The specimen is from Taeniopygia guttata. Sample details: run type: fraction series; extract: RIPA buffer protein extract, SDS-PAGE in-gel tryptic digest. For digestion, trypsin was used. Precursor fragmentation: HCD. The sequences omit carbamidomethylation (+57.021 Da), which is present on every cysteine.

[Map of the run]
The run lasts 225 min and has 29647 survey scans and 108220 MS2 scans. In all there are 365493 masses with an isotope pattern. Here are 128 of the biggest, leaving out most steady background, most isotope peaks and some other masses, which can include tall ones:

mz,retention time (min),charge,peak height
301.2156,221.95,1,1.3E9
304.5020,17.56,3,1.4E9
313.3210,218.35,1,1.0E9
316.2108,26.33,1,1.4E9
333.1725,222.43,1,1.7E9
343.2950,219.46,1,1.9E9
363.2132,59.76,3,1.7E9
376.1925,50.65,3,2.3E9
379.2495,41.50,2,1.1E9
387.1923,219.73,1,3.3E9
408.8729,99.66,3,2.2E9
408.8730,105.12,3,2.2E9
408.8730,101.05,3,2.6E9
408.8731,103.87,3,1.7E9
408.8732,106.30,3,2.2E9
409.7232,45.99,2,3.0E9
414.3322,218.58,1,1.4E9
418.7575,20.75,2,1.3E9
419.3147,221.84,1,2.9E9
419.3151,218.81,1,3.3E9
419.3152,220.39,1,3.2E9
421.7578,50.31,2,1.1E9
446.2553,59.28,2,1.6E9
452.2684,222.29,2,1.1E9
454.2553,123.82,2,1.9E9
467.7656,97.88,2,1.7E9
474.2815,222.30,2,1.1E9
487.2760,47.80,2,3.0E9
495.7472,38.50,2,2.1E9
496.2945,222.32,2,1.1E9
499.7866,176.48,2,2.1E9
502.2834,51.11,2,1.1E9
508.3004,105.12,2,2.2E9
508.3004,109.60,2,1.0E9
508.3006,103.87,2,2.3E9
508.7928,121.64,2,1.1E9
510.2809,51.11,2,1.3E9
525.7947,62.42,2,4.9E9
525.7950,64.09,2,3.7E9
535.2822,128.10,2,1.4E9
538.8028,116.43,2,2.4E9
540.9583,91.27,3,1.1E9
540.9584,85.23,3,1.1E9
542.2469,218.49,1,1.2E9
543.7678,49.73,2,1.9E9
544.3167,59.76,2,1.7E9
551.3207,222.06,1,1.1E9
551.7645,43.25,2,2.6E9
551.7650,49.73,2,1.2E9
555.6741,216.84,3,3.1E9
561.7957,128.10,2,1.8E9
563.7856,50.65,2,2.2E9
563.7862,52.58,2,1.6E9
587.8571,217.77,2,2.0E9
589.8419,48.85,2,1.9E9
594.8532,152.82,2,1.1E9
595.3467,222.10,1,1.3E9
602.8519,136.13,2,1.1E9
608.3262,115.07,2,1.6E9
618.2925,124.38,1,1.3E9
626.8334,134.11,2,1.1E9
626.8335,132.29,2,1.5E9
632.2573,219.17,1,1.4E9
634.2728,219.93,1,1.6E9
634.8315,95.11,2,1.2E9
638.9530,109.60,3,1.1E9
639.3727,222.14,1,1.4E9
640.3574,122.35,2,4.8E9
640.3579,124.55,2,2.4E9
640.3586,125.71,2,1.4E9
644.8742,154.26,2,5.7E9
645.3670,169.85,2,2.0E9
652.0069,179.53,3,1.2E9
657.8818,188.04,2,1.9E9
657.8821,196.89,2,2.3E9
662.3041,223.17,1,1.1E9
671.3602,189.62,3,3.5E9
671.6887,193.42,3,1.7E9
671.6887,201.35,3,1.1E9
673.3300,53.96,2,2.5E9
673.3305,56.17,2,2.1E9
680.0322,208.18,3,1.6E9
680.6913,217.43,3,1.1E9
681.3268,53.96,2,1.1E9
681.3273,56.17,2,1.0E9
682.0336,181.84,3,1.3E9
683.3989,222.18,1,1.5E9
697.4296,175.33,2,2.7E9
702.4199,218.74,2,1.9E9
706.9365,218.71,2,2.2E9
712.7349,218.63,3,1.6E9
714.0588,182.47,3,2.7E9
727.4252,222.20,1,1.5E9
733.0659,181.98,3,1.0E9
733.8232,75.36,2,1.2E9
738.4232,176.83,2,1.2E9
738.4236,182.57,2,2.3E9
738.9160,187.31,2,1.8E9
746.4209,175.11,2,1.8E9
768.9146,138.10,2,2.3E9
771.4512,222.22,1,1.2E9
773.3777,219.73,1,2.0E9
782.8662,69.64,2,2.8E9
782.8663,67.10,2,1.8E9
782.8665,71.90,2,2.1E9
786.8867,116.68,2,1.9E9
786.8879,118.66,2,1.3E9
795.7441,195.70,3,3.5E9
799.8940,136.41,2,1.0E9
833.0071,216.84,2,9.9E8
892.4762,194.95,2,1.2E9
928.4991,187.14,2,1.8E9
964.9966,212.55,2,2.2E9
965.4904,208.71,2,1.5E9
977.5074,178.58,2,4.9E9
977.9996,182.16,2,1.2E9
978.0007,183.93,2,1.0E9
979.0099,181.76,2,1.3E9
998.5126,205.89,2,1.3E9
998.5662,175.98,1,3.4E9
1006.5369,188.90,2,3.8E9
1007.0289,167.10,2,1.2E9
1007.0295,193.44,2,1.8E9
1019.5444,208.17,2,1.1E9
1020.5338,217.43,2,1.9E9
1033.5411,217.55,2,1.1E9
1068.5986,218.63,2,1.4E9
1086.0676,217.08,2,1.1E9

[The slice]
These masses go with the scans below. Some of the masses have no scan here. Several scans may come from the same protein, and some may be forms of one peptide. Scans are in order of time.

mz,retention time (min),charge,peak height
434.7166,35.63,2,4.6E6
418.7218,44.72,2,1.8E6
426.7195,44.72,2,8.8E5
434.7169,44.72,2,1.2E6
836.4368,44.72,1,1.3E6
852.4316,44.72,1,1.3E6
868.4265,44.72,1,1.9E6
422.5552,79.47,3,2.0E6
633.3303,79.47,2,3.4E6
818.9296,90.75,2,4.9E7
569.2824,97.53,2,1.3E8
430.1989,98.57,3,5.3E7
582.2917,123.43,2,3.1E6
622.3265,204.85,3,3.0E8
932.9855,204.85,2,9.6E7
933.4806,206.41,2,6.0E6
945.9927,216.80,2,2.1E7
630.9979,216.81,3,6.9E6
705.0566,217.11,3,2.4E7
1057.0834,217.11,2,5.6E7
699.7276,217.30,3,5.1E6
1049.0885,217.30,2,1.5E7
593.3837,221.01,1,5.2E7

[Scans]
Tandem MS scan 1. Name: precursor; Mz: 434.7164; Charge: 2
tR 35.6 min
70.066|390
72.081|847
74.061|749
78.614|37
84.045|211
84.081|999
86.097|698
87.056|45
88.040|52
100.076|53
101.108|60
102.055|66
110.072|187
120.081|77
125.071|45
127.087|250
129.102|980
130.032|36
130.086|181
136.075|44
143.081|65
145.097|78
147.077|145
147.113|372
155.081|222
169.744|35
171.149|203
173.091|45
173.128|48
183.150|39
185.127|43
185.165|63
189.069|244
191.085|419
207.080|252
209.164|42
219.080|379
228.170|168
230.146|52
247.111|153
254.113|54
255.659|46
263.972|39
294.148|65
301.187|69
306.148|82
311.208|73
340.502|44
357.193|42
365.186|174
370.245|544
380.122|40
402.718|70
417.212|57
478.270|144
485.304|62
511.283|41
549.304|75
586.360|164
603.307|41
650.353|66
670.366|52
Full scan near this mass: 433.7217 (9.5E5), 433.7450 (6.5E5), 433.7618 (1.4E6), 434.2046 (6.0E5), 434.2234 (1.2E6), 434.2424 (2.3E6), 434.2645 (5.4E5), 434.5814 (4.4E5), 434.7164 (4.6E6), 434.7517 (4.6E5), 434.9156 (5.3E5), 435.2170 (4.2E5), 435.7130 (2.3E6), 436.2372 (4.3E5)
Explained peaks: 147.113 -> y(1) | 294.148 -> y(2) | 365.186 -> y(3) | 478.270 -> y(4) | 549.304 -> y(5) | 650.353 -> y(6) | 219.080 -> b(2) | 129.102 -> y(1)-H2O | 130.086 -> y(1)-NH3 | 301.187 -> y(3)-CH4SO | 485.304 -> y(5)-CH4SO | 586.360 -> y(6)-CH4SO | 155.081 -> b(2)-CH4SO | 511.283 -> b(6)-CH4SO | 191.085 -> a(2) | 402.718 -> p-CH4SO++ | 74.061 -> immonium T | 84.081 -> immonium K-NH3 | 86.097 -> immonium L/I | 101.108 -> immonium K
Putative peptide: M(+15.99)ATALAM(+15.99)K (near certain, 99%)
Source protein: ATP synthase subunit b (A0A674HUK9)

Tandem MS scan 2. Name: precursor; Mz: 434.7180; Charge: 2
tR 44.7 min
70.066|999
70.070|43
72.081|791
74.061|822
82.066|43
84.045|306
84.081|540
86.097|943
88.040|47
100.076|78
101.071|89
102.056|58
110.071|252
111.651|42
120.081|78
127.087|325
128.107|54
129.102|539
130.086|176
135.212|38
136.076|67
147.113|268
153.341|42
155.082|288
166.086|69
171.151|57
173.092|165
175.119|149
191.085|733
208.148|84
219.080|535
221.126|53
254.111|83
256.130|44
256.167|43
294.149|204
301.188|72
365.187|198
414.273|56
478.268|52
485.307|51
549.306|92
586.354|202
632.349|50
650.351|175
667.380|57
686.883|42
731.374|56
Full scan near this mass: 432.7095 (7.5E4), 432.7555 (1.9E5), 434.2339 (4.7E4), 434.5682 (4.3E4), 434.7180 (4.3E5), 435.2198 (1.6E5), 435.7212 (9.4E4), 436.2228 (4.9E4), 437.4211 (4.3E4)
The same precursor as scan 1, but 9 min later. Shared peaks include that scan's b(2), y(1), y(2), y(3), y(4), y(5) and y(6).
Explained peaks: 147.113 -> y(1) | 294.149 -> y(2) | 365.187 -> y(3) | 478.268 -> y(4) | 549.306 -> y(5) | 650.351 -> y(6) | 219.080 -> b(2) | 129.102 -> y(1)-H2O | 130.086 -> y(1)-NH3 | 301.188 -> y(3)-CH4SO | 414.273 -> y(4)-CH4SO | 485.307 -> y(5)-CH4SO | 586.354 -> y(6)-CH4SO | 632.349 -> y(6)-H2O | 155.082 -> b(2)-CH4SO | 256.130 -> b(3)-CH4SO | 191.085 -> a(2) | 256.167 -> ALA internal | 74.061 -> immonium T | 84.081 -> immonium K-NH3 | 86.097 -> immonium L/I
Putative peptide: M(+15.99)ATALAM(+15.99)K (near certain, 99%)
Source protein: ATP synthase subunit b (A0A674HUK9)

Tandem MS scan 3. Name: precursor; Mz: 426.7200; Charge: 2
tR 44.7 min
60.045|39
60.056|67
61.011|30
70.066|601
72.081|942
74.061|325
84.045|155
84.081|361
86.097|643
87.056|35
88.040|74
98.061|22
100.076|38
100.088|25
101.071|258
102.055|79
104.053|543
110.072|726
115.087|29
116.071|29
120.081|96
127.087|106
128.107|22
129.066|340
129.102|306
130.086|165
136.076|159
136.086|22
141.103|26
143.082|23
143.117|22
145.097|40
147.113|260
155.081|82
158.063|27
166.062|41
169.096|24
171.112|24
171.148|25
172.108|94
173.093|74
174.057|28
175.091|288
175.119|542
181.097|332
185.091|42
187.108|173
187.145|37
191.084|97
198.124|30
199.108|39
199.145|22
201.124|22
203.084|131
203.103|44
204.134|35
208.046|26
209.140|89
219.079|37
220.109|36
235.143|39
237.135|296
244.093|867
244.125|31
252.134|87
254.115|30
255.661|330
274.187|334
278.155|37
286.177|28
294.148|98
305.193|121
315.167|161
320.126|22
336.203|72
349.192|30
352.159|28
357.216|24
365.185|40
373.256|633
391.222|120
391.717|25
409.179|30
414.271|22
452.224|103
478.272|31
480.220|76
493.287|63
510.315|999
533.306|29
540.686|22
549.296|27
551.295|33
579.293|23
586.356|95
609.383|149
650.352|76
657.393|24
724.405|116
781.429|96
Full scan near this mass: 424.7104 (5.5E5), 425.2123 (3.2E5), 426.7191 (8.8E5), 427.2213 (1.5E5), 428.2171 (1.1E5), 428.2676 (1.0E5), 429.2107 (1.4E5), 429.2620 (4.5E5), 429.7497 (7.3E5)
Relative to scan 1, the neutral mass is about 15.99 Da lighter. The peaks in common include scan 1's y(1), y(2), y(3), y(4), y(5) and y(6). Shifted by that mass: scan 1's b(2) to 203.084.
Explained peaks: 147.113 -> y(1) | 294.148 -> y(2) | 365.185 -> y(3) | 478.272 -> y(4) | 549.296 -> y(5) | 650.352 -> y(6) | 203.084 -> b(2) | 129.102 -> y(1)-H2O | 130.086 -> y(1)-NH3 | 414.271 -> y(4)-CH4SO | 586.356 -> y(6)-CH4SO | 657.393 -> y(7)-CH4SO | 175.091 -> a(2) | 74.061 -> immonium T | 84.081 -> immonium K-NH3 | 86.097 -> immonium L/I | 104.053 -> immonium M
Putative peptide: MATALAM(+15.99)K (near certain, 99%)
Source protein: ATP synthase subunit b (A0A674HUK9)

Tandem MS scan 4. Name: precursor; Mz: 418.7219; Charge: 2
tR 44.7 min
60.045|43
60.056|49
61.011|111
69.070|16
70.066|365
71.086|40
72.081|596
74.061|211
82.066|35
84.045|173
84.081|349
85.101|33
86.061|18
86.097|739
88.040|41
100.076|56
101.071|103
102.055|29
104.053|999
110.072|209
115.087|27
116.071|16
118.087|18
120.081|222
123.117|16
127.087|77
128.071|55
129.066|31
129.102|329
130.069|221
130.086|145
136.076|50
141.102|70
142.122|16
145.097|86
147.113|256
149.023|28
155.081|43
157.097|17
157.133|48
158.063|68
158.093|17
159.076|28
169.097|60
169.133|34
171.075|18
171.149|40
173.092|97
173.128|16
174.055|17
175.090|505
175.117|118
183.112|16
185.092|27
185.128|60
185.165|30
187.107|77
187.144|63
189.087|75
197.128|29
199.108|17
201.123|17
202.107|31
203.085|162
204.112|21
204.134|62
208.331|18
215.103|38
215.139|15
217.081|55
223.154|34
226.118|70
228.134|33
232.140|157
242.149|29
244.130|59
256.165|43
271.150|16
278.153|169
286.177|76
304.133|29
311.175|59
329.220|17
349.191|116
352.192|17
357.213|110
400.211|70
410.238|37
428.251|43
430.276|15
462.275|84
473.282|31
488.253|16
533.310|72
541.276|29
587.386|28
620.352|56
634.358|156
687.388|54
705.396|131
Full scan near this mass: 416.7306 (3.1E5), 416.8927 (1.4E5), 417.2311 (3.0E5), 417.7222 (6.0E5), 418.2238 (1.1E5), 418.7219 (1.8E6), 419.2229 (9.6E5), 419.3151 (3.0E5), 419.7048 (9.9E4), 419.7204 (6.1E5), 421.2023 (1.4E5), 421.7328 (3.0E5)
Relative to scan 3, the neutral mass is about 16.00 Da lighter. The peaks in common include that scan's b(2) and y(1). Moved by the same mass: that scan's y(2) to 278.153, y(3) to 349.191, y(4) to 462.275, y(5) to 533.310, y(6) to 634.358.
Explained peaks: 147.113 -> y(1) | 278.153 -> y(2) | 349.191 -> y(3) | 462.275 -> y(4) | 533.310 -> y(5) | 634.358 -> y(6) | 705.396 -> y(7) | 203.085 -> b(2) | 304.133 -> b(3) | 488.253 -> b(5) | 129.102 -> y(1)-H2O | 130.086 -> y(1)-NH3 | 687.388 -> y(7)-H2O | 541.276 -> b(6)-H2O | 175.090 -> a(2) | 226.118 -> ATA-H2O internal | 244.130 -> ATA internal | 256.165 -> ALA internal | 286.177 -> TAL internal | 357.213 -> ATAL internal | 74.061 -> immonium T | 84.081 -> immonium K-NH3 | 86.097 -> immonium L/I | 104.053 -> immonium M
Putative peptide: MATALAMK (near certain, 99%)
Source protein: ATP synthase subunit b (A0A674HUK9)

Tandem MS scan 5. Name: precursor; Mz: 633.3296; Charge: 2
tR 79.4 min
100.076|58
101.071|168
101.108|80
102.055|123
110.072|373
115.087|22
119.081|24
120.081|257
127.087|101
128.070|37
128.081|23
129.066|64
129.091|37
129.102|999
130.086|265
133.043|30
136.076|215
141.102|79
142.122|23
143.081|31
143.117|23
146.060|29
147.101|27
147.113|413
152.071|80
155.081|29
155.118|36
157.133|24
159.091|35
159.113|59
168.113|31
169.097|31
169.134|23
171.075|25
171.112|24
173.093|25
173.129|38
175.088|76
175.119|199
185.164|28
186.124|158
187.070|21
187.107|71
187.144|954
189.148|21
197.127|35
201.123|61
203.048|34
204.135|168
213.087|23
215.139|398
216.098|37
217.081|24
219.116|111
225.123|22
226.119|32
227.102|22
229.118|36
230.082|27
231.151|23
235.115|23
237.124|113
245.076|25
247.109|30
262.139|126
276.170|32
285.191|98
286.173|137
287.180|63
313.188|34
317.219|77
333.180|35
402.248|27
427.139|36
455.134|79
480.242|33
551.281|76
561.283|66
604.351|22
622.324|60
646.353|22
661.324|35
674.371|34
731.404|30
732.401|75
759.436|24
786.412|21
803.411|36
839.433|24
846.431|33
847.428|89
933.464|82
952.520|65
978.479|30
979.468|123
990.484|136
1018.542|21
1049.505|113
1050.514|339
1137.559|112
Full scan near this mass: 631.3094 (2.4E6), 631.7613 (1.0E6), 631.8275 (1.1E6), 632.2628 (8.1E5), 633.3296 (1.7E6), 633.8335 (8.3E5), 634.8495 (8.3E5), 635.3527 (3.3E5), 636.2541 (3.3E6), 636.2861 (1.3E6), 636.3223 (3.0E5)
Explained peaks: 147.113 -> y(1) | 262.139 -> y(2) | 333.180 -> y(3) | 480.242 -> y(4) | 551.281 -> y(5) | 622.324 -> y(6) | 933.464 -> y(9) | 990.484 -> y(10) | 1137.559 -> y(11) | 276.170 -> b(2) | 786.412 -> b(8) | 129.102 -> y(1)-H2O | 130.086 -> y(1)-NH3 | 101.108 -> a(1) | 120.081 -> immonium F
Putative peptide: KFGPDVAAFADK (near certain, 99%)
Source protein: ATP synthase subunit b (A0A674HUK9)

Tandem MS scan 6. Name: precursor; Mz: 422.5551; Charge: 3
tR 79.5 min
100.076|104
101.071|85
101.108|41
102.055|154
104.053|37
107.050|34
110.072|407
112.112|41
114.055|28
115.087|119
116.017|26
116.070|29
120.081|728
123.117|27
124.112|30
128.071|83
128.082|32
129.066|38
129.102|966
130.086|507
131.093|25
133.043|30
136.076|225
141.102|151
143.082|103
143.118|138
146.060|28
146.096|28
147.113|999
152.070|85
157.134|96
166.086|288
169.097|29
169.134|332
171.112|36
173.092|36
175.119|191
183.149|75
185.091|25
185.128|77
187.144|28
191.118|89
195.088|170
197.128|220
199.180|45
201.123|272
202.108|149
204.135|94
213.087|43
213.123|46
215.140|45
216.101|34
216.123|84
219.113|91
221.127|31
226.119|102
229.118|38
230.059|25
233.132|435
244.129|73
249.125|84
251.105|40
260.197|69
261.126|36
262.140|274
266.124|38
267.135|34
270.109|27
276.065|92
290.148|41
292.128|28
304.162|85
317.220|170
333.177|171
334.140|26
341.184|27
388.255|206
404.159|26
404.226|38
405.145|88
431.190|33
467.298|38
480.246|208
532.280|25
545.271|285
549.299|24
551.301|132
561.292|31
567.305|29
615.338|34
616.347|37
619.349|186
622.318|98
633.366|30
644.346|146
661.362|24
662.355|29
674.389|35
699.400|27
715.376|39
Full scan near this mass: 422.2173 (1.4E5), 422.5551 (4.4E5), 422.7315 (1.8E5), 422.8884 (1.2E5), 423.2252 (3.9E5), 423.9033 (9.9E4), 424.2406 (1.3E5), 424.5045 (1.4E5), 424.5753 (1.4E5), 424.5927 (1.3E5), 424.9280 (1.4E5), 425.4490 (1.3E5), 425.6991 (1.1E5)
The same neutral mass as scan 5, at another charge and at about the same time. Recurring here: scan 5's y(1), y(2), y(3), y(4) and y(6).
Explained peaks: 147.113 -> y(1) | 262.140 -> y(2) | 333.177 -> y(3) | 480.246 -> y(4) | 622.318 -> y(6) | 545.271 -> b(5) | 644.346 -> b(6) | 715.376 -> b(7) | 129.102 -> y(1)-H2O | 130.086 -> y(1)-NH3 | 244.129 -> y(2)-H2O | 101.108 -> a(1) | 616.347 -> a(6) | 270.109 -> GPD internal | 290.148 -> AAF internal | 334.140 -> FAD internal | 120.081 -> immonium F
Putative peptide: KFGPDVAAFADK (near certain, 99%)
Source protein: ATP synthase subunit b (A0A674HUK9)

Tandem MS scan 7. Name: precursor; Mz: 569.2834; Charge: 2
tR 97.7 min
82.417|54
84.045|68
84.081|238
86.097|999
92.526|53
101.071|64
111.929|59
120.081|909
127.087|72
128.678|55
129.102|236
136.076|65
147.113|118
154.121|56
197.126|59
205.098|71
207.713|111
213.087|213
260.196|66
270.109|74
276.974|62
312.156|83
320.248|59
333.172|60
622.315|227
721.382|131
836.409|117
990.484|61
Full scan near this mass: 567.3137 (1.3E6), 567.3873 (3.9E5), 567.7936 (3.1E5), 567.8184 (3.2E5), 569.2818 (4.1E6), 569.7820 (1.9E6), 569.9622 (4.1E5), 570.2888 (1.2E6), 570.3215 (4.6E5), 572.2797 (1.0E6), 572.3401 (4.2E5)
Relative to scan 6, the neutral mass is about 128.09 Da lighter. The peaks in common include scan 6's y(1), y(3) and y(6).
Explained peaks: 147.113 -> y(1) | 333.172 -> y(3) | 622.315 -> y(6) | 721.382 -> y(7) | 836.409 -> y(8) | 990.484 -> y(10) | 205.098 -> b(2) | 129.102 -> y(1)-H2O | 270.109 -> GPD internal | 84.081 -> immonium K-NH3 | 120.081 -> immonium F
Putative peptide: FGPDVAAFADK (near certain, 99%)
Source protein: ATP synthase subunit b (A0A674HUK9)

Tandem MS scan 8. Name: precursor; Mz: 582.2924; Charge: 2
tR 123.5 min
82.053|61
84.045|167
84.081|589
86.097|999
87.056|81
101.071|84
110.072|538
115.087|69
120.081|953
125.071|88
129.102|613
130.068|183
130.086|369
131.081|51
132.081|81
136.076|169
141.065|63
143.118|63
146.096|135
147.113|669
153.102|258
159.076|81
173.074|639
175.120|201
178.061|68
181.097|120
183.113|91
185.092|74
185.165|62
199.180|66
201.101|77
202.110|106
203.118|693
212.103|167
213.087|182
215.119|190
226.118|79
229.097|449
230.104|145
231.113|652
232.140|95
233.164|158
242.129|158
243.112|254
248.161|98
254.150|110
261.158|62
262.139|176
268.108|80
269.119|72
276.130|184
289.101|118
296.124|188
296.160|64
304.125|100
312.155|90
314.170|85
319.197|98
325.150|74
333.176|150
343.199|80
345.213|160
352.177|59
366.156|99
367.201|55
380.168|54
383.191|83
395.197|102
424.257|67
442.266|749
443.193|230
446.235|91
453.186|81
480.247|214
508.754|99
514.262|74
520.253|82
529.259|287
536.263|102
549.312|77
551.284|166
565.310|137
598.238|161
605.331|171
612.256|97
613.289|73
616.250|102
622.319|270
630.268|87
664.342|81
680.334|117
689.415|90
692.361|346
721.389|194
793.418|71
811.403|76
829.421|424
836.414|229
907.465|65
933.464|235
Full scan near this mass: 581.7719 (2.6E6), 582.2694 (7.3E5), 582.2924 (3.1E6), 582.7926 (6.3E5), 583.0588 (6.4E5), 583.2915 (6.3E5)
Relative to scan 7, this peptide measures about 26.02 Da heavier. Recurring here: that scan's y(1), y(3), y(6), y(7) and y(8). Moved by the same mass: that scan's b(2) to 231.113.
Explained peaks: 147.113 -> y(1) | 262.139 -> y(2) | 333.176 -> y(3) | 480.247 -> y(4) | 551.284 -> y(5) | 622.319 -> y(6) | 721.389 -> y(7) | 836.414 -> y(8) | 933.464 -> y(9) | 231.113 -> b(2) | 443.193 -> b(4) | 129.102 -> y(1)-H2O | 130.086 -> y(1)-NH3 | 146.096 -> a(1) | 203.118 -> a(2) | 312.155 -> PDV internal | 383.191 -> PDVA internal | 84.081 -> immonium K-NH3 | 120.081 -> immonium F
Putative peptide: (+26.02)-FGPDVAAFADK (likely, 80%); or anything else (long shot, 20%)
Source protein: ATP synthase subunit b (A0A674HUK9), if the peptide is right

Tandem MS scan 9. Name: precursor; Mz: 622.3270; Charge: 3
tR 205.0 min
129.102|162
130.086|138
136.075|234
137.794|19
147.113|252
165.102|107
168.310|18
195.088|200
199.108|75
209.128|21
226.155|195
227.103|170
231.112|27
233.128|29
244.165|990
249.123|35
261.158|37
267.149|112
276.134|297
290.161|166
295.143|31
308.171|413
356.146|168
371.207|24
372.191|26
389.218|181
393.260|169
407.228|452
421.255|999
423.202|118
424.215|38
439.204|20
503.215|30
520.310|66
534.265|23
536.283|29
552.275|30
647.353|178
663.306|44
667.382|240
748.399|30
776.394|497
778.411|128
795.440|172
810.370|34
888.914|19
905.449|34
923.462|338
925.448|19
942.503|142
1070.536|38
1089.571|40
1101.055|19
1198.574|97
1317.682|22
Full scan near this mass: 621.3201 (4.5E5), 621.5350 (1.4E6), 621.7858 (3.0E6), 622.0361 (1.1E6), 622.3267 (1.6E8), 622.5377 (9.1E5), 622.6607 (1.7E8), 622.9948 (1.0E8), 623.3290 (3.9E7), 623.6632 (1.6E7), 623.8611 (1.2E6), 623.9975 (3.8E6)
Explained peaks: 147.113 -> y(1) | 244.165 -> y(2) | 407.228 -> y(3) | 520.310 -> y(4) | 667.382 -> y(5) | 795.440 -> y(6) | 942.503 -> y(7) | 1089.571 -> y(8) | 195.088 -> b(2) | 308.171 -> b(3) | 421.255 -> b(4) | 647.353 -> b(6) | 776.394 -> b(7) | 923.462 -> b(8) | 1070.536 -> b(9) | 129.102 -> y(1)-H2O | 130.086 -> y(1)-NH3 | 226.155 -> y(2)-H2O | 389.218 -> y(3)-H2O | 778.411 -> y(6)-NH3 | 290.161 -> b(3)-H2O | 905.449 -> b(8)-H2O | 393.260 -> a(4) | 748.399 -> a(7) | 199.108 -> PE-CO internal | 227.103 -> PE internal | 261.158 -> FL internal | 267.149 -> FF-CO internal | 276.134 -> FQ internal | 295.143 -> FF internal | 356.146 -> PEE internal | 423.202 -> FFQ internal | 503.215 -> PEEF internal | 536.283 -> FQFL internal | 136.075 -> immonium Y
Putative peptide: HGLIPEEFFQFLYPK (near certain, 99%)
Source protein: ATP synthase subunit b (A0A674HUK9)

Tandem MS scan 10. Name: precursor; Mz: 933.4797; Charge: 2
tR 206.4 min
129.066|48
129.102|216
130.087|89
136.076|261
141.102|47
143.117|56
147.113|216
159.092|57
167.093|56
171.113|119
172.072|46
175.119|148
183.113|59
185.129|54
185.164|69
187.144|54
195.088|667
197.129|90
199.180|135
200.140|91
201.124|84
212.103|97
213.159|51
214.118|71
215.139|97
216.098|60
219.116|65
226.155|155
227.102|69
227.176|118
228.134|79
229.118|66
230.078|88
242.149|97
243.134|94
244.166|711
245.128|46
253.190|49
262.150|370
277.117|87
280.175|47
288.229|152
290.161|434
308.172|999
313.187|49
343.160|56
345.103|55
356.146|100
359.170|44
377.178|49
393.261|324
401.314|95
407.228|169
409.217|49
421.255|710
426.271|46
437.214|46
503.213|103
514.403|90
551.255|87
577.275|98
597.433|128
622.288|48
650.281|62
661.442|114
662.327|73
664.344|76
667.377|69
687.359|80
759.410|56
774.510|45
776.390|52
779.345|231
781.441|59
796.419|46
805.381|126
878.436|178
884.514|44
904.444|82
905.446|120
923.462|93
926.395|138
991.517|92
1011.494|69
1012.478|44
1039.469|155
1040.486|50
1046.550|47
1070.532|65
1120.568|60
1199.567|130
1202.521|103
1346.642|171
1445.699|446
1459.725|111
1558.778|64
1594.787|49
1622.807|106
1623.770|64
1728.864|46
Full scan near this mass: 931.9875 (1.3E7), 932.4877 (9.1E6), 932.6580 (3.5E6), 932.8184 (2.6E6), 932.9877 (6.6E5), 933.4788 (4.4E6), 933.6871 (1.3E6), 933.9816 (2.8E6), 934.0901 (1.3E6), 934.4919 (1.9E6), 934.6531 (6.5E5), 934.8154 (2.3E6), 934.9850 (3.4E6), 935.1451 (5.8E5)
Relative to scan 9, this peptide measures about 0.99 Da heavier. The peaks in common include that scan's b(4), b(7), b(8), b(9), y(1), y(2), y(3) and y(5). Shifted by that mass: that scan's y(6) to 796.419.
Explained peaks: 147.113 -> y(1) | 244.166 -> y(2) | 407.228 -> y(3) | 667.377 -> y(5) | 796.419 -> y(6) | 1445.699 -> y(11) | 1558.778 -> y(12) | 195.088 -> b(2) | 308.172 -> b(3) | 421.255 -> b(4) | 776.390 -> b(7) | 923.462 -> b(8) | 1070.532 -> b(9) | 1199.567 -> b(10) | 1346.642 -> b(11) | 1459.725 -> b(12) | 129.102 -> y(1)-H2O | 130.087 -> y(1)-NH3 | 226.155 -> y(2)-H2O | 290.161 -> b(3)-H2O | 905.446 -> b(8)-H2O | 167.093 -> a(2) | 280.175 -> a(3) | 393.261 -> a(4) | 143.117 -> GL-CO internal | 171.113 -> GL internal | 199.180 -> LI-CO internal | 227.102 -> PE internal | 227.176 -> LI internal | 277.117 -> EF internal | 356.146 -> PEE internal | 503.213 -> PEEF internal | 650.281 -> PEEFF internal | 136.076 -> immonium Y
Putative peptide: HGLIPEEFFQ(+0.98)FLYPK (near certain, 99%)
Source protein: ATP synthase subunit b (A0A674HUK9)

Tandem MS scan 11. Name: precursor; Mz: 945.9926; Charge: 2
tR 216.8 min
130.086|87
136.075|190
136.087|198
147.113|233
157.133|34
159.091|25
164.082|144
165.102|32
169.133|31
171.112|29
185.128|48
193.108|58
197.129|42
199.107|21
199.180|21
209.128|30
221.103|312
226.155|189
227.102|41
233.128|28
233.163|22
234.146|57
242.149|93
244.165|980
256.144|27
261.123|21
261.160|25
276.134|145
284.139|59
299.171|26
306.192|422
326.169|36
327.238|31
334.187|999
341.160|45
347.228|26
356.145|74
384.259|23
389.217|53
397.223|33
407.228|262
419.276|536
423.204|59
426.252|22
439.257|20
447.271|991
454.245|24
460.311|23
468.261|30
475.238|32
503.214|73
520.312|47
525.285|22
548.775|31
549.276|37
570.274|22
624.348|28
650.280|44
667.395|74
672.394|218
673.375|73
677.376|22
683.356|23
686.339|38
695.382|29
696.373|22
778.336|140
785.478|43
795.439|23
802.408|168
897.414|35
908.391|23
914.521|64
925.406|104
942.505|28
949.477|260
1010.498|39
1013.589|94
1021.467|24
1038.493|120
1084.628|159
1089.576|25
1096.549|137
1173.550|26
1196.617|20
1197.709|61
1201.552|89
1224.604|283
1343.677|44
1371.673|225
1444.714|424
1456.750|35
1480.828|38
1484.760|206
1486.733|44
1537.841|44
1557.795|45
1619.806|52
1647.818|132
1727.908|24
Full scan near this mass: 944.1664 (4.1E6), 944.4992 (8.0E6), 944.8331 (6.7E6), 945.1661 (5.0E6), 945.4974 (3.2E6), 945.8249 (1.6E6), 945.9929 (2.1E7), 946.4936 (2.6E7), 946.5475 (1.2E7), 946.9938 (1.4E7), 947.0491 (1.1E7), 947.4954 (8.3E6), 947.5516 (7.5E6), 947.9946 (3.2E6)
Against scan 9, this peptide measures about 26.01 Da heavier. Recurring here: that scan's y(1), y(2), y(3), y(4), y(6), y(7) and y(8). Moved by the same mass: that scan's b(2) to 221.103, b(3) to 334.187, b(4) to 447.271, b(7) to 802.408, b(8) to 949.477.
Explained peaks: 147.113 -> y(1) | 244.165 -> y(2) | 407.228 -> y(3) | 520.312 -> y(4) | 795.439 -> y(6) | 942.505 -> y(7) | 1089.576 -> y(8) | 1444.714 -> y(11) | 1557.795 -> y(12) | 1727.908 -> y(14) | 164.082 -> b(1) | 221.103 -> b(2) | 334.187 -> b(3) | 447.271 -> b(4) | 802.408 -> b(7) | 949.477 -> b(8) | 475.238 -> b(8)++ | 1096.549 -> b(9) | 548.775 -> b(9)++ | 1224.604 -> b(10) | 1371.673 -> b(11) | 686.339 -> b(11)++ | 1484.760 -> b(12) | 1647.818 -> b(13) | 130.086 -> y(1)-NH3 | 226.155 -> y(2)-H2O | 389.217 -> y(3)-H2O | 136.087 -> a(1) | 193.108 -> a(2) | 306.192 -> a(3) | 419.276 -> a(4) | 1343.677 -> a(11) | 171.112 -> GL internal | 199.107 -> PE-CO internal | 227.102 -> PE internal | 233.128 -> YP-CO internal | 233.163 -> FL-CO internal | 261.123 -> YP internal | 261.160 -> FL internal | 276.134 -> FQ internal | 356.145 -> PEE internal | 423.204 -> FFQ internal | 503.214 -> PEEF internal | 570.274 -> FFQF internal | 650.280 -> PEEFF internal | 778.336 -> PEEFFQ internal | 136.075 -> immonium Y | 549.276 -> b(9)++ M+1
Putative peptide: (+26.02)-HGLIPEEFFQFLYPK (very likely, 90%)
Source protein: ATP synthase subunit b (A0A674HUK9)

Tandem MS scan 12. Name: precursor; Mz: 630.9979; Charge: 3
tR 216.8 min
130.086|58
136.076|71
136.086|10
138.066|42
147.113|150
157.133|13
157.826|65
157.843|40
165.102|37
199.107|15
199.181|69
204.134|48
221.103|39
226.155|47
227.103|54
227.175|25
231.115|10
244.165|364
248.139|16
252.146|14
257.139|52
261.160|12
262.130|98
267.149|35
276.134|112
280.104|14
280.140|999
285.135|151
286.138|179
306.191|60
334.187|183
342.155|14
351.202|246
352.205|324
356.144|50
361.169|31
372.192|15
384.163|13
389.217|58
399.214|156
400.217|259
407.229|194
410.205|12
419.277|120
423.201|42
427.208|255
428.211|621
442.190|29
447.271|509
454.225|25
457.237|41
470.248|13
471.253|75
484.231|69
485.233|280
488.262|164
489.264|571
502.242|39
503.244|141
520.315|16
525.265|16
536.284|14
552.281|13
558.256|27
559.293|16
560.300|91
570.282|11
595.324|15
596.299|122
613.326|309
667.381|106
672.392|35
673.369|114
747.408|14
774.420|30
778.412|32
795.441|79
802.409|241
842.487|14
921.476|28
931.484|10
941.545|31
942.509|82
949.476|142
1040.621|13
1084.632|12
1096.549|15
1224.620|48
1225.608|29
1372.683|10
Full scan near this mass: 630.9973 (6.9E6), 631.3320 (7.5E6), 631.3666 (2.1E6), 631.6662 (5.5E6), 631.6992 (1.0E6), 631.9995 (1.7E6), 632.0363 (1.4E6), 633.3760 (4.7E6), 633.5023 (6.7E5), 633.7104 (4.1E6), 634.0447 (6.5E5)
Same neutral mass as scan 11, at another charge and at about the same time. The peaks in common include that scan's b(8), b(9), y(1), y(2), y(3), y(4), y(6) and y(7).
Explained peaks: 147.113 -> y(1) | 244.165 -> y(2) | 407.229 -> y(3) | 520.315 -> y(4) | 667.381 -> y(5) | 795.441 -> y(6) | 942.509 -> y(7) | 221.103 -> b(2) | 334.187 -> b(3) | 447.271 -> b(4) | 673.369 -> b(6) | 802.409 -> b(7) | 949.476 -> b(8) | 1096.549 -> b(9) | 130.086 -> y(1)-NH3 | 226.155 -> y(2)-H2O | 389.217 -> y(3)-H2O | 252.146 -> y(4)-NH3++ | 778.412 -> y(6)-NH3 | 136.086 -> a(1) | 306.191 -> a(3) | 419.277 -> a(4) | 774.420 -> a(7) | 356.144 -> PEE internal | 423.201 -> FFQ internal | 536.284 -> FQFL internal | 552.281 -> QFLY internal | 136.076 -> immonium Y
Putative peptide: (+26.02)-HGLIPEEFFQFLYPK (very likely, 85%); or anything else (long shot, 15%)
Source protein: ATP synthase subunit b (A0A674HUK9)

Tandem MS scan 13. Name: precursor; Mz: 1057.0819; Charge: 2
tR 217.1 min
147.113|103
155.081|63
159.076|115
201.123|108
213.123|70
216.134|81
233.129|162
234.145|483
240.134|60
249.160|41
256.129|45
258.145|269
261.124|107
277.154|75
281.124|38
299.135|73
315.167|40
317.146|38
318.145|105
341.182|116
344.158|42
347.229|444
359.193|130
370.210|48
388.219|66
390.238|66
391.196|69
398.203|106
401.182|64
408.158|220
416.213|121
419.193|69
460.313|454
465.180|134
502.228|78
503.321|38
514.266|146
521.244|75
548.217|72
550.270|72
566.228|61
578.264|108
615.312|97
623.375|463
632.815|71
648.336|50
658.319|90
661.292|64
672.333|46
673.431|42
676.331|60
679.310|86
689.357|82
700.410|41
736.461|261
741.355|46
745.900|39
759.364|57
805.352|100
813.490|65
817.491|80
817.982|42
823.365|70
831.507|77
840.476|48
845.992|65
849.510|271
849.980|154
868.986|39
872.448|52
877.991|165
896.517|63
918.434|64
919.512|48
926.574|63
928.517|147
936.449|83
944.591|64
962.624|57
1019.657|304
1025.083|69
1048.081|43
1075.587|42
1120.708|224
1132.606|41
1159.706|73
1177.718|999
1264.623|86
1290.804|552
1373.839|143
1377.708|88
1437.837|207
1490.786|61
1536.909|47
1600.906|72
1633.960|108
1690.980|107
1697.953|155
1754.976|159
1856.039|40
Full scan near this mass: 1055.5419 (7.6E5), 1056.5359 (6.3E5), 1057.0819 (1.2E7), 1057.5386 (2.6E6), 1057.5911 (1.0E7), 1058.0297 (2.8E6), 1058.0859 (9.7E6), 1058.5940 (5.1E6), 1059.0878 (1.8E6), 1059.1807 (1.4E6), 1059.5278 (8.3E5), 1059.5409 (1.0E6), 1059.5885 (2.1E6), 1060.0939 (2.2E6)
Explained peaks: 147.113 -> y(1) | 234.145 -> y(2) | 347.229 -> y(3) | 460.313 -> y(4) | 623.375 -> y(5) | 736.461 -> y(6) | 962.624 -> y(8) | 1019.657 -> y(9) | 1177.718 -> y(11) | 1290.804 -> y(12) | 1437.837 -> y(13) | 1600.906 -> y(14) | 1697.953 -> y(15) | 1754.976 -> y(16) | 877.991 -> y(16)++ | 1856.039 -> y(17) | 928.517 -> y(17)++ | 159.076 -> b(2) | 258.145 -> b(3) | 359.193 -> b(4) | 416.213 -> b(5) | 676.331 -> b(7) | 823.365 -> b(8) | 936.449 -> b(9) | 1264.623 -> b(13) | 1377.708 -> b(14) | 1490.786 -> b(15) | 216.134 -> y(2)-H2O | 1159.706 -> y(11)-H2O | 1373.839 -> y(13)-CH4SO | 1536.909 -> y(14)-CH4SO | 1633.960 -> y(15)-CH4SO | 840.476 -> y(15)-H2O++ | 1690.980 -> y(16)-CH4SO | 845.992 -> y(16)-CH4SO++ | 868.986 -> y(16)-H2O++ | 896.517 -> y(17)-CH4SO++ | 919.512 -> y(17)-H2O++ | 240.134 -> b(3)-H2O | 341.182 -> b(4)-H2O | 398.203 -> b(5)-H2O | 658.319 -> b(7)-H2O | 759.364 -> b(8)-CH4SO | 805.352 -> b(8)-H2O | 872.448 -> b(9)-CH4SO | 918.434 -> b(9)-H2O | 388.219 -> a(5) | 648.336 -> a(7) | 1025.083 -> p-CH4SO++ | 1048.081 -> p-H2O++ | 155.081 -> GP internal | 201.123 -> VT internal | 233.129 -> PY-CO internal | 249.160 -> LY-CO internal | 256.129 -> TGP internal | 261.124 -> PY internal | 277.154 -> LY internal | 315.167 -> GVTG internal | 318.145 -> GPY internal | 390.238 -> LLY internal | 408.158 -> PYM(+15.99) internal | 419.193 -> TGPY internal | 465.180 -> GPYM(+15.99) internal | 503.321 -> LLLY internal | 521.244 -> PYM(+15.99)L internal | 578.264 -> PYM(+15.99)LG internal | 679.310 -> PYM(+15.99)LGT internal
Putative peptide: TGVTGPYM(+15.99)LGTGLLLYLLSK (near certain, 99%)
Source protein: ATP synthase subunit b (A0A674HUK9)

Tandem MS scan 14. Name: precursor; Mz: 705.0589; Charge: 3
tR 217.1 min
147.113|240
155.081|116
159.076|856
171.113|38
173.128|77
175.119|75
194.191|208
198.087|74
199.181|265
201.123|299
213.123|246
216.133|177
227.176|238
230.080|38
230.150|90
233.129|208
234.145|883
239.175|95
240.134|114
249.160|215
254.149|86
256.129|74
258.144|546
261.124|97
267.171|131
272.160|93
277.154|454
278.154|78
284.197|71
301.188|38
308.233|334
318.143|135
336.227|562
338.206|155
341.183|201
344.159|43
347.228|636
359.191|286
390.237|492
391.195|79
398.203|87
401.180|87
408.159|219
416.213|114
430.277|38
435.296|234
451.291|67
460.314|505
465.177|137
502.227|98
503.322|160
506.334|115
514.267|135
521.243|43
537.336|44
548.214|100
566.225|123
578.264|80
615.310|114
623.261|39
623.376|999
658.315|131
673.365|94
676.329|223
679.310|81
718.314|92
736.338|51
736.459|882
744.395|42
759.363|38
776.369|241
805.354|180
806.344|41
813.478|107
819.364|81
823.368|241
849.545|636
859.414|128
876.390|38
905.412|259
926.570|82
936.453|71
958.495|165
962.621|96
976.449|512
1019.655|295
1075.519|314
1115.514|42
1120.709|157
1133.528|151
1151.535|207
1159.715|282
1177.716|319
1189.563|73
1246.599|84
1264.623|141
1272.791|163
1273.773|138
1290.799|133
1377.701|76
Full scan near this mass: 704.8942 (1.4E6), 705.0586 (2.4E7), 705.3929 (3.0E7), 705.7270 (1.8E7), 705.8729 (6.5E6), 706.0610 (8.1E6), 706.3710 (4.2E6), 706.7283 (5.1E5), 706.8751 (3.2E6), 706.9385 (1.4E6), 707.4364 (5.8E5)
Same neutral mass as scan 13, in a different charge state and at about the same time. Recurring here: that scan's y(3), y(4), y(5), y(6), y(8), y(9), y(11) and y(12).
Explained peaks: 147.113 -> y(1) | 234.145 -> y(2) | 347.228 -> y(3) | 460.314 -> y(4) | 623.376 -> y(5) | 736.459 -> y(6) | 849.545 -> y(7) | 962.621 -> y(8) | 1019.655 -> y(9) | 1177.716 -> y(11) | 1290.799 -> y(12) | 159.076 -> b(2) | 258.144 -> b(3) | 359.191 -> b(4) | 416.213 -> b(5) | 676.329 -> b(7) | 823.368 -> b(8) | 936.453 -> b(9) | 1151.535 -> b(12) | 1264.623 -> b(13) | 1377.701 -> b(14) | 216.133 -> y(2)-H2O | 1159.715 -> y(11)-H2O | 1272.791 -> y(12)-H2O | 1273.773 -> y(12)-NH3 | 240.134 -> b(3)-H2O | 341.183 -> b(4)-H2O | 398.203 -> b(5)-H2O | 658.315 -> b(7)-H2O | 759.363 -> b(8)-CH4SO | 805.354 -> b(8)-H2O | 1133.528 -> b(12)-H2O | 1246.599 -> b(13)-H2O | 230.150 -> a(3) | 155.081 -> GP internal | 171.113 -> LG internal | 173.128 -> VT-CO internal | 199.181 -> LL-CO internal | 201.123 -> VT internal | 227.176 -> LL internal | 233.129 -> PY-CO internal | 249.160 -> LY-CO internal | 254.149 -> LGT-H2O internal | 256.129 -> TGP internal | 261.124 -> PY internal | 272.160 -> LGT internal | 277.154 -> LY internal | 284.197 -> GLL internal | 318.143 -> GPY internal | 390.237 -> LLY internal | 408.159 -> PYM(+15.99) internal | 465.177 -> GPYM(+15.99) internal | 503.322 -> LLLY internal | 521.243 -> PYM(+15.99)L internal | 578.264 -> PYM(+15.99)LG internal | 679.310 -> PYM(+15.99)LGT internal
Putative peptide: TGVTGPYM(+15.99)LGTGLLLYLLSK (near certain, 99%)
Source protein: ATP synthase subunit b (A0A674HUK9)

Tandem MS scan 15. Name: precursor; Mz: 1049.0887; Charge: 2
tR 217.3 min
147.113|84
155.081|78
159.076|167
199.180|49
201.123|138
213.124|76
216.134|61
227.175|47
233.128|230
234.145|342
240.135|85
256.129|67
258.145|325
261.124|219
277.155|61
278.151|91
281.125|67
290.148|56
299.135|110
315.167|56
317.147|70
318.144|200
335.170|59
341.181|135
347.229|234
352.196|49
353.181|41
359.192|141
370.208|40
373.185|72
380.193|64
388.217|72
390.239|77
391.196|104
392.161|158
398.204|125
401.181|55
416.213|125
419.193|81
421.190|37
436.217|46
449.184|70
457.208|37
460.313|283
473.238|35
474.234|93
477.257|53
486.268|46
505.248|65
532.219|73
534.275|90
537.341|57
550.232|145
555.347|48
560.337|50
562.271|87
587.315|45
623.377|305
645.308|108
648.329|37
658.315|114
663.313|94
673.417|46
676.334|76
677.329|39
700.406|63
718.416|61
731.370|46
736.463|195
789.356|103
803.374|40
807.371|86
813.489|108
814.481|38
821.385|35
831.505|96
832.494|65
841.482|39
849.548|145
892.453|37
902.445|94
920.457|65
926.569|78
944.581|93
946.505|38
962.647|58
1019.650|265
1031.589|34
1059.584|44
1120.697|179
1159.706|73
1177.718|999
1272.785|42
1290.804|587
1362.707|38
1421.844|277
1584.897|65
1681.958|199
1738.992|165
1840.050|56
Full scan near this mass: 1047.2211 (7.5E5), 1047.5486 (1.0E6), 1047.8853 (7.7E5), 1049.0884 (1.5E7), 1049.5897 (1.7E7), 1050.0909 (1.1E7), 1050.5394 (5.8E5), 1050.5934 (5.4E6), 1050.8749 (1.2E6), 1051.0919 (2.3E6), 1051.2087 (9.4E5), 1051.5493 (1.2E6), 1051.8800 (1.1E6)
Against scan 13, this peptide measures about 15.99 Da lighter. Recurring here: that scan's y(2), y(3), y(4), y(5), y(6), y(9), y(11) and y(12). Moved by the same mass: that scan's b(8) to 807.371, b(9) to 920.457, y(13) to 1421.844, y(14) to 1584.897, y(15) to 1681.958.
Explained peaks: 147.113 -> y(1) | 234.145 -> y(2) | 347.229 -> y(3) | 460.313 -> y(4) | 623.377 -> y(5) | 736.463 -> y(6) | 849.548 -> y(7) | 1019.650 -> y(9) | 1120.697 -> y(10) | 1177.718 -> y(11) | 1290.804 -> y(12) | 1421.844 -> y(13) | 1584.897 -> y(14) | 1681.958 -> y(15) | 841.482 -> y(15)++ | 1738.992 -> y(16) | 159.076 -> b(2) | 258.145 -> b(3) | 359.192 -> b(4) | 416.213 -> b(5) | 676.334 -> b(7) | 807.371 -> b(8) | 920.457 -> b(9) | 216.134 -> y(2)-H2O | 1159.706 -> y(11)-H2O | 1272.785 -> y(12)-H2O | 240.135 -> b(3)-H2O | 341.181 -> b(4)-H2O | 398.204 -> b(5)-H2O | 658.315 -> b(7)-H2O | 789.356 -> b(8)-H2O | 902.445 -> b(9)-H2O | 388.217 -> a(5) | 155.081 -> GP internal | 199.180 -> LL-CO internal | 201.123 -> VT internal | 227.175 -> LL internal | 233.128 -> PY-CO internal | 256.129 -> TGP internal | 261.124 -> PY internal | 277.155 -> LY internal | 315.167 -> GVTG internal | 318.144 -> GPY internal | 390.239 -> LLY internal | 392.161 -> PYM internal | 419.193 -> TGPY internal | 449.184 -> GPYM internal | 505.248 -> PYML internal | 562.271 -> PYMLG internal | 663.313 -> PYMLGT internal
Putative peptide: TGVTGPYMLGTGLLLYLLSK (near certain, 99%)
Source protein: ATP synthase subunit b (A0A674HUK9)

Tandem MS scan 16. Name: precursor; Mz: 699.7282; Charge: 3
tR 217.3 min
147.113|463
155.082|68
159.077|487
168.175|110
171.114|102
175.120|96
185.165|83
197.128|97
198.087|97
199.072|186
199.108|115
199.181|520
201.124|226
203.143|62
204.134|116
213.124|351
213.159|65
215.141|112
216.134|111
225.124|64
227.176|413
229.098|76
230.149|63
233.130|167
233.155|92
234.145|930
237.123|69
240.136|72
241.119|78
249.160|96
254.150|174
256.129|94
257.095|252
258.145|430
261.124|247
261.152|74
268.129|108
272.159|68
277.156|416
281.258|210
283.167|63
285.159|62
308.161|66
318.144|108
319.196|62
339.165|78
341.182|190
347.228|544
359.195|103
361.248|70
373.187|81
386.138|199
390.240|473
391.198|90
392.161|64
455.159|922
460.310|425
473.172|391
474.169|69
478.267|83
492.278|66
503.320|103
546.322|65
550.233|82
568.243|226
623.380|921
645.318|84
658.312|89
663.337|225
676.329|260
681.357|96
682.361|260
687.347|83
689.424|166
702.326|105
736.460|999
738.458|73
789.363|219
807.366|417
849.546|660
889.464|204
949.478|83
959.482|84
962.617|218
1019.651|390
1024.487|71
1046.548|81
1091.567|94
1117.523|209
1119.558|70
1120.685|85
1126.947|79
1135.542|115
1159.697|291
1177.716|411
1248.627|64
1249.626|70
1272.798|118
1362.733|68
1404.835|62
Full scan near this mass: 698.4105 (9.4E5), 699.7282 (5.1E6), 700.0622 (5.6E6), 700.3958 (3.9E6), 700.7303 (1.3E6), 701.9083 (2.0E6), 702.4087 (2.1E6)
The same neutral mass as scan 15, in a different charge state and at about the same time. The peaks in common include that scan's y(3), y(4), y(5), y(6), y(7), y(9), y(10) and y(11).
Explained peaks: 147.113 -> y(1) | 234.145 -> y(2) | 347.228 -> y(3) | 460.310 -> y(4) | 623.380 -> y(5) | 736.460 -> y(6) | 849.546 -> y(7) | 962.617 -> y(8) | 1019.651 -> y(9) | 1120.685 -> y(10) | 1177.716 -> y(11) | 159.077 -> b(2) | 258.145 -> b(3) | 359.195 -> b(4) | 676.329 -> b(7) | 807.366 -> b(8) | 1135.542 -> b(12) | 1248.627 -> b(13) | 216.134 -> y(2)-H2O | 1159.697 -> y(11)-H2O | 1272.798 -> y(12)-H2O | 1404.835 -> y(13)-NH3 | 240.136 -> b(3)-H2O | 341.182 -> b(4)-H2O | 658.312 -> b(7)-H2O | 789.363 -> b(8)-H2O | 1117.523 -> b(12)-H2O | 230.149 -> a(3) | 155.082 -> GP internal | 171.114 -> LG internal | 199.181 -> LL-CO internal | 201.124 -> VT internal | 227.176 -> LL internal | 233.130 -> PY-CO internal | 249.160 -> LY-CO internal | 254.150 -> LGT-H2O internal | 256.129 -> TGP internal | 261.124 -> PY internal | 272.159 -> LGT internal | 277.156 -> LY internal | 318.144 -> GPY internal | 390.240 -> LLY internal | 392.161 -> PYM internal | 503.320 -> LLLY internal | 1249.626 -> b(13) M+1
Putative peptide: TGVTGPYMLGTGLLLYLLSK (near certain, 99%)
Source protein: ATP synthase subunit b (A0A674HUK9)

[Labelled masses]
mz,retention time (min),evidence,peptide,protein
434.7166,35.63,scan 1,M(+15.99)ATALAM(+15.99)K,ATP synthase subunit b (A0A674HUK9)
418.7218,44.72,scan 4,MATALAMK,ATP synthase subunit b (A0A674HUK9)
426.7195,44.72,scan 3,MATALAM(+15.99)K,ATP synthase subunit b (A0A674HUK9)
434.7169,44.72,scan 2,M(+15.99)ATALAM(+15.99)K,ATP synthase subunit b (A0A674HUK9)
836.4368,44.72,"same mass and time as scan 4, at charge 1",MATALAMK,ATP synthase subunit b (A0A674HUK9)
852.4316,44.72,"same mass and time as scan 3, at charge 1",MATALAM(+15.99)K,ATP synthase subunit b (A0A674HUK9)
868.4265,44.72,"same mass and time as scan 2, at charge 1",M(+15.99)ATALAM(+15.99)K,ATP synthase subunit b (A0A674HUK9)
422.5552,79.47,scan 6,KFGPDVAAFADK,ATP synthase subunit b (A0A674HUK9)
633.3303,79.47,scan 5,KFGPDVAAFADK,ATP synthase subunit b (A0A674HUK9)
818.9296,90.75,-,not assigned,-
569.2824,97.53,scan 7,FGPDVAAFADK,ATP synthase subunit b (A0A674HUK9)
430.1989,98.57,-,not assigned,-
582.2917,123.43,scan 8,(+26.02)-FGPDVAAFADK (uncertain),"ATP synthase subunit b (A0A674HUK9), if the peptide is right"
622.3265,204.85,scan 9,HGLIPEEFFQFLYPK,ATP synthase subunit b (A0A674HUK9)
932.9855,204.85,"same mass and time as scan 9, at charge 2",HGLIPEEFFQFLYPK,ATP synthase subunit b (A0A674HUK9)
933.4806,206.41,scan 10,HGLIPEEFFQ(+0.98)FLYPK,ATP synthase subunit b (A0A674HUK9)
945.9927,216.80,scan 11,(+26.02)-HGLIPEEFFQFLYPK,ATP synthase subunit b (A0A674HUK9)
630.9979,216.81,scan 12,(+26.02)-HGLIPEEFFQFLYPK,ATP synthase subunit b (A0A674HUK9)
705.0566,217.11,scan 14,TGVTGPYM(+15.99)LGTGLLLYLLSK,ATP synthase subunit b (A0A674HUK9)
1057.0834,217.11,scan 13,TGVTGPYM(+15.99)LGTGLLLYLLSK,ATP synthase subunit b (A0A674HUK9)
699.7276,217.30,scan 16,TGVTGPYMLGTGLLLYLLSK,ATP synthase subunit b (A0A674HUK9)
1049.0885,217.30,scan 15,TGVTGPYMLGTGLLLYLLSK,ATP synthase subunit b (A0A674HUK9)
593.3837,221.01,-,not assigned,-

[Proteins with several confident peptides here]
- Scans 1, 2, 3, 4, 5, 6, 7, 9, 10, 11, 12, 13, 14, 15 and 16: 5 peptides of ATP synthase subunit b (A0A674HUK9). These scans cover residues 54-88, 113-124 and 130-137 of its 253 residues. Scan 8 may belong here too.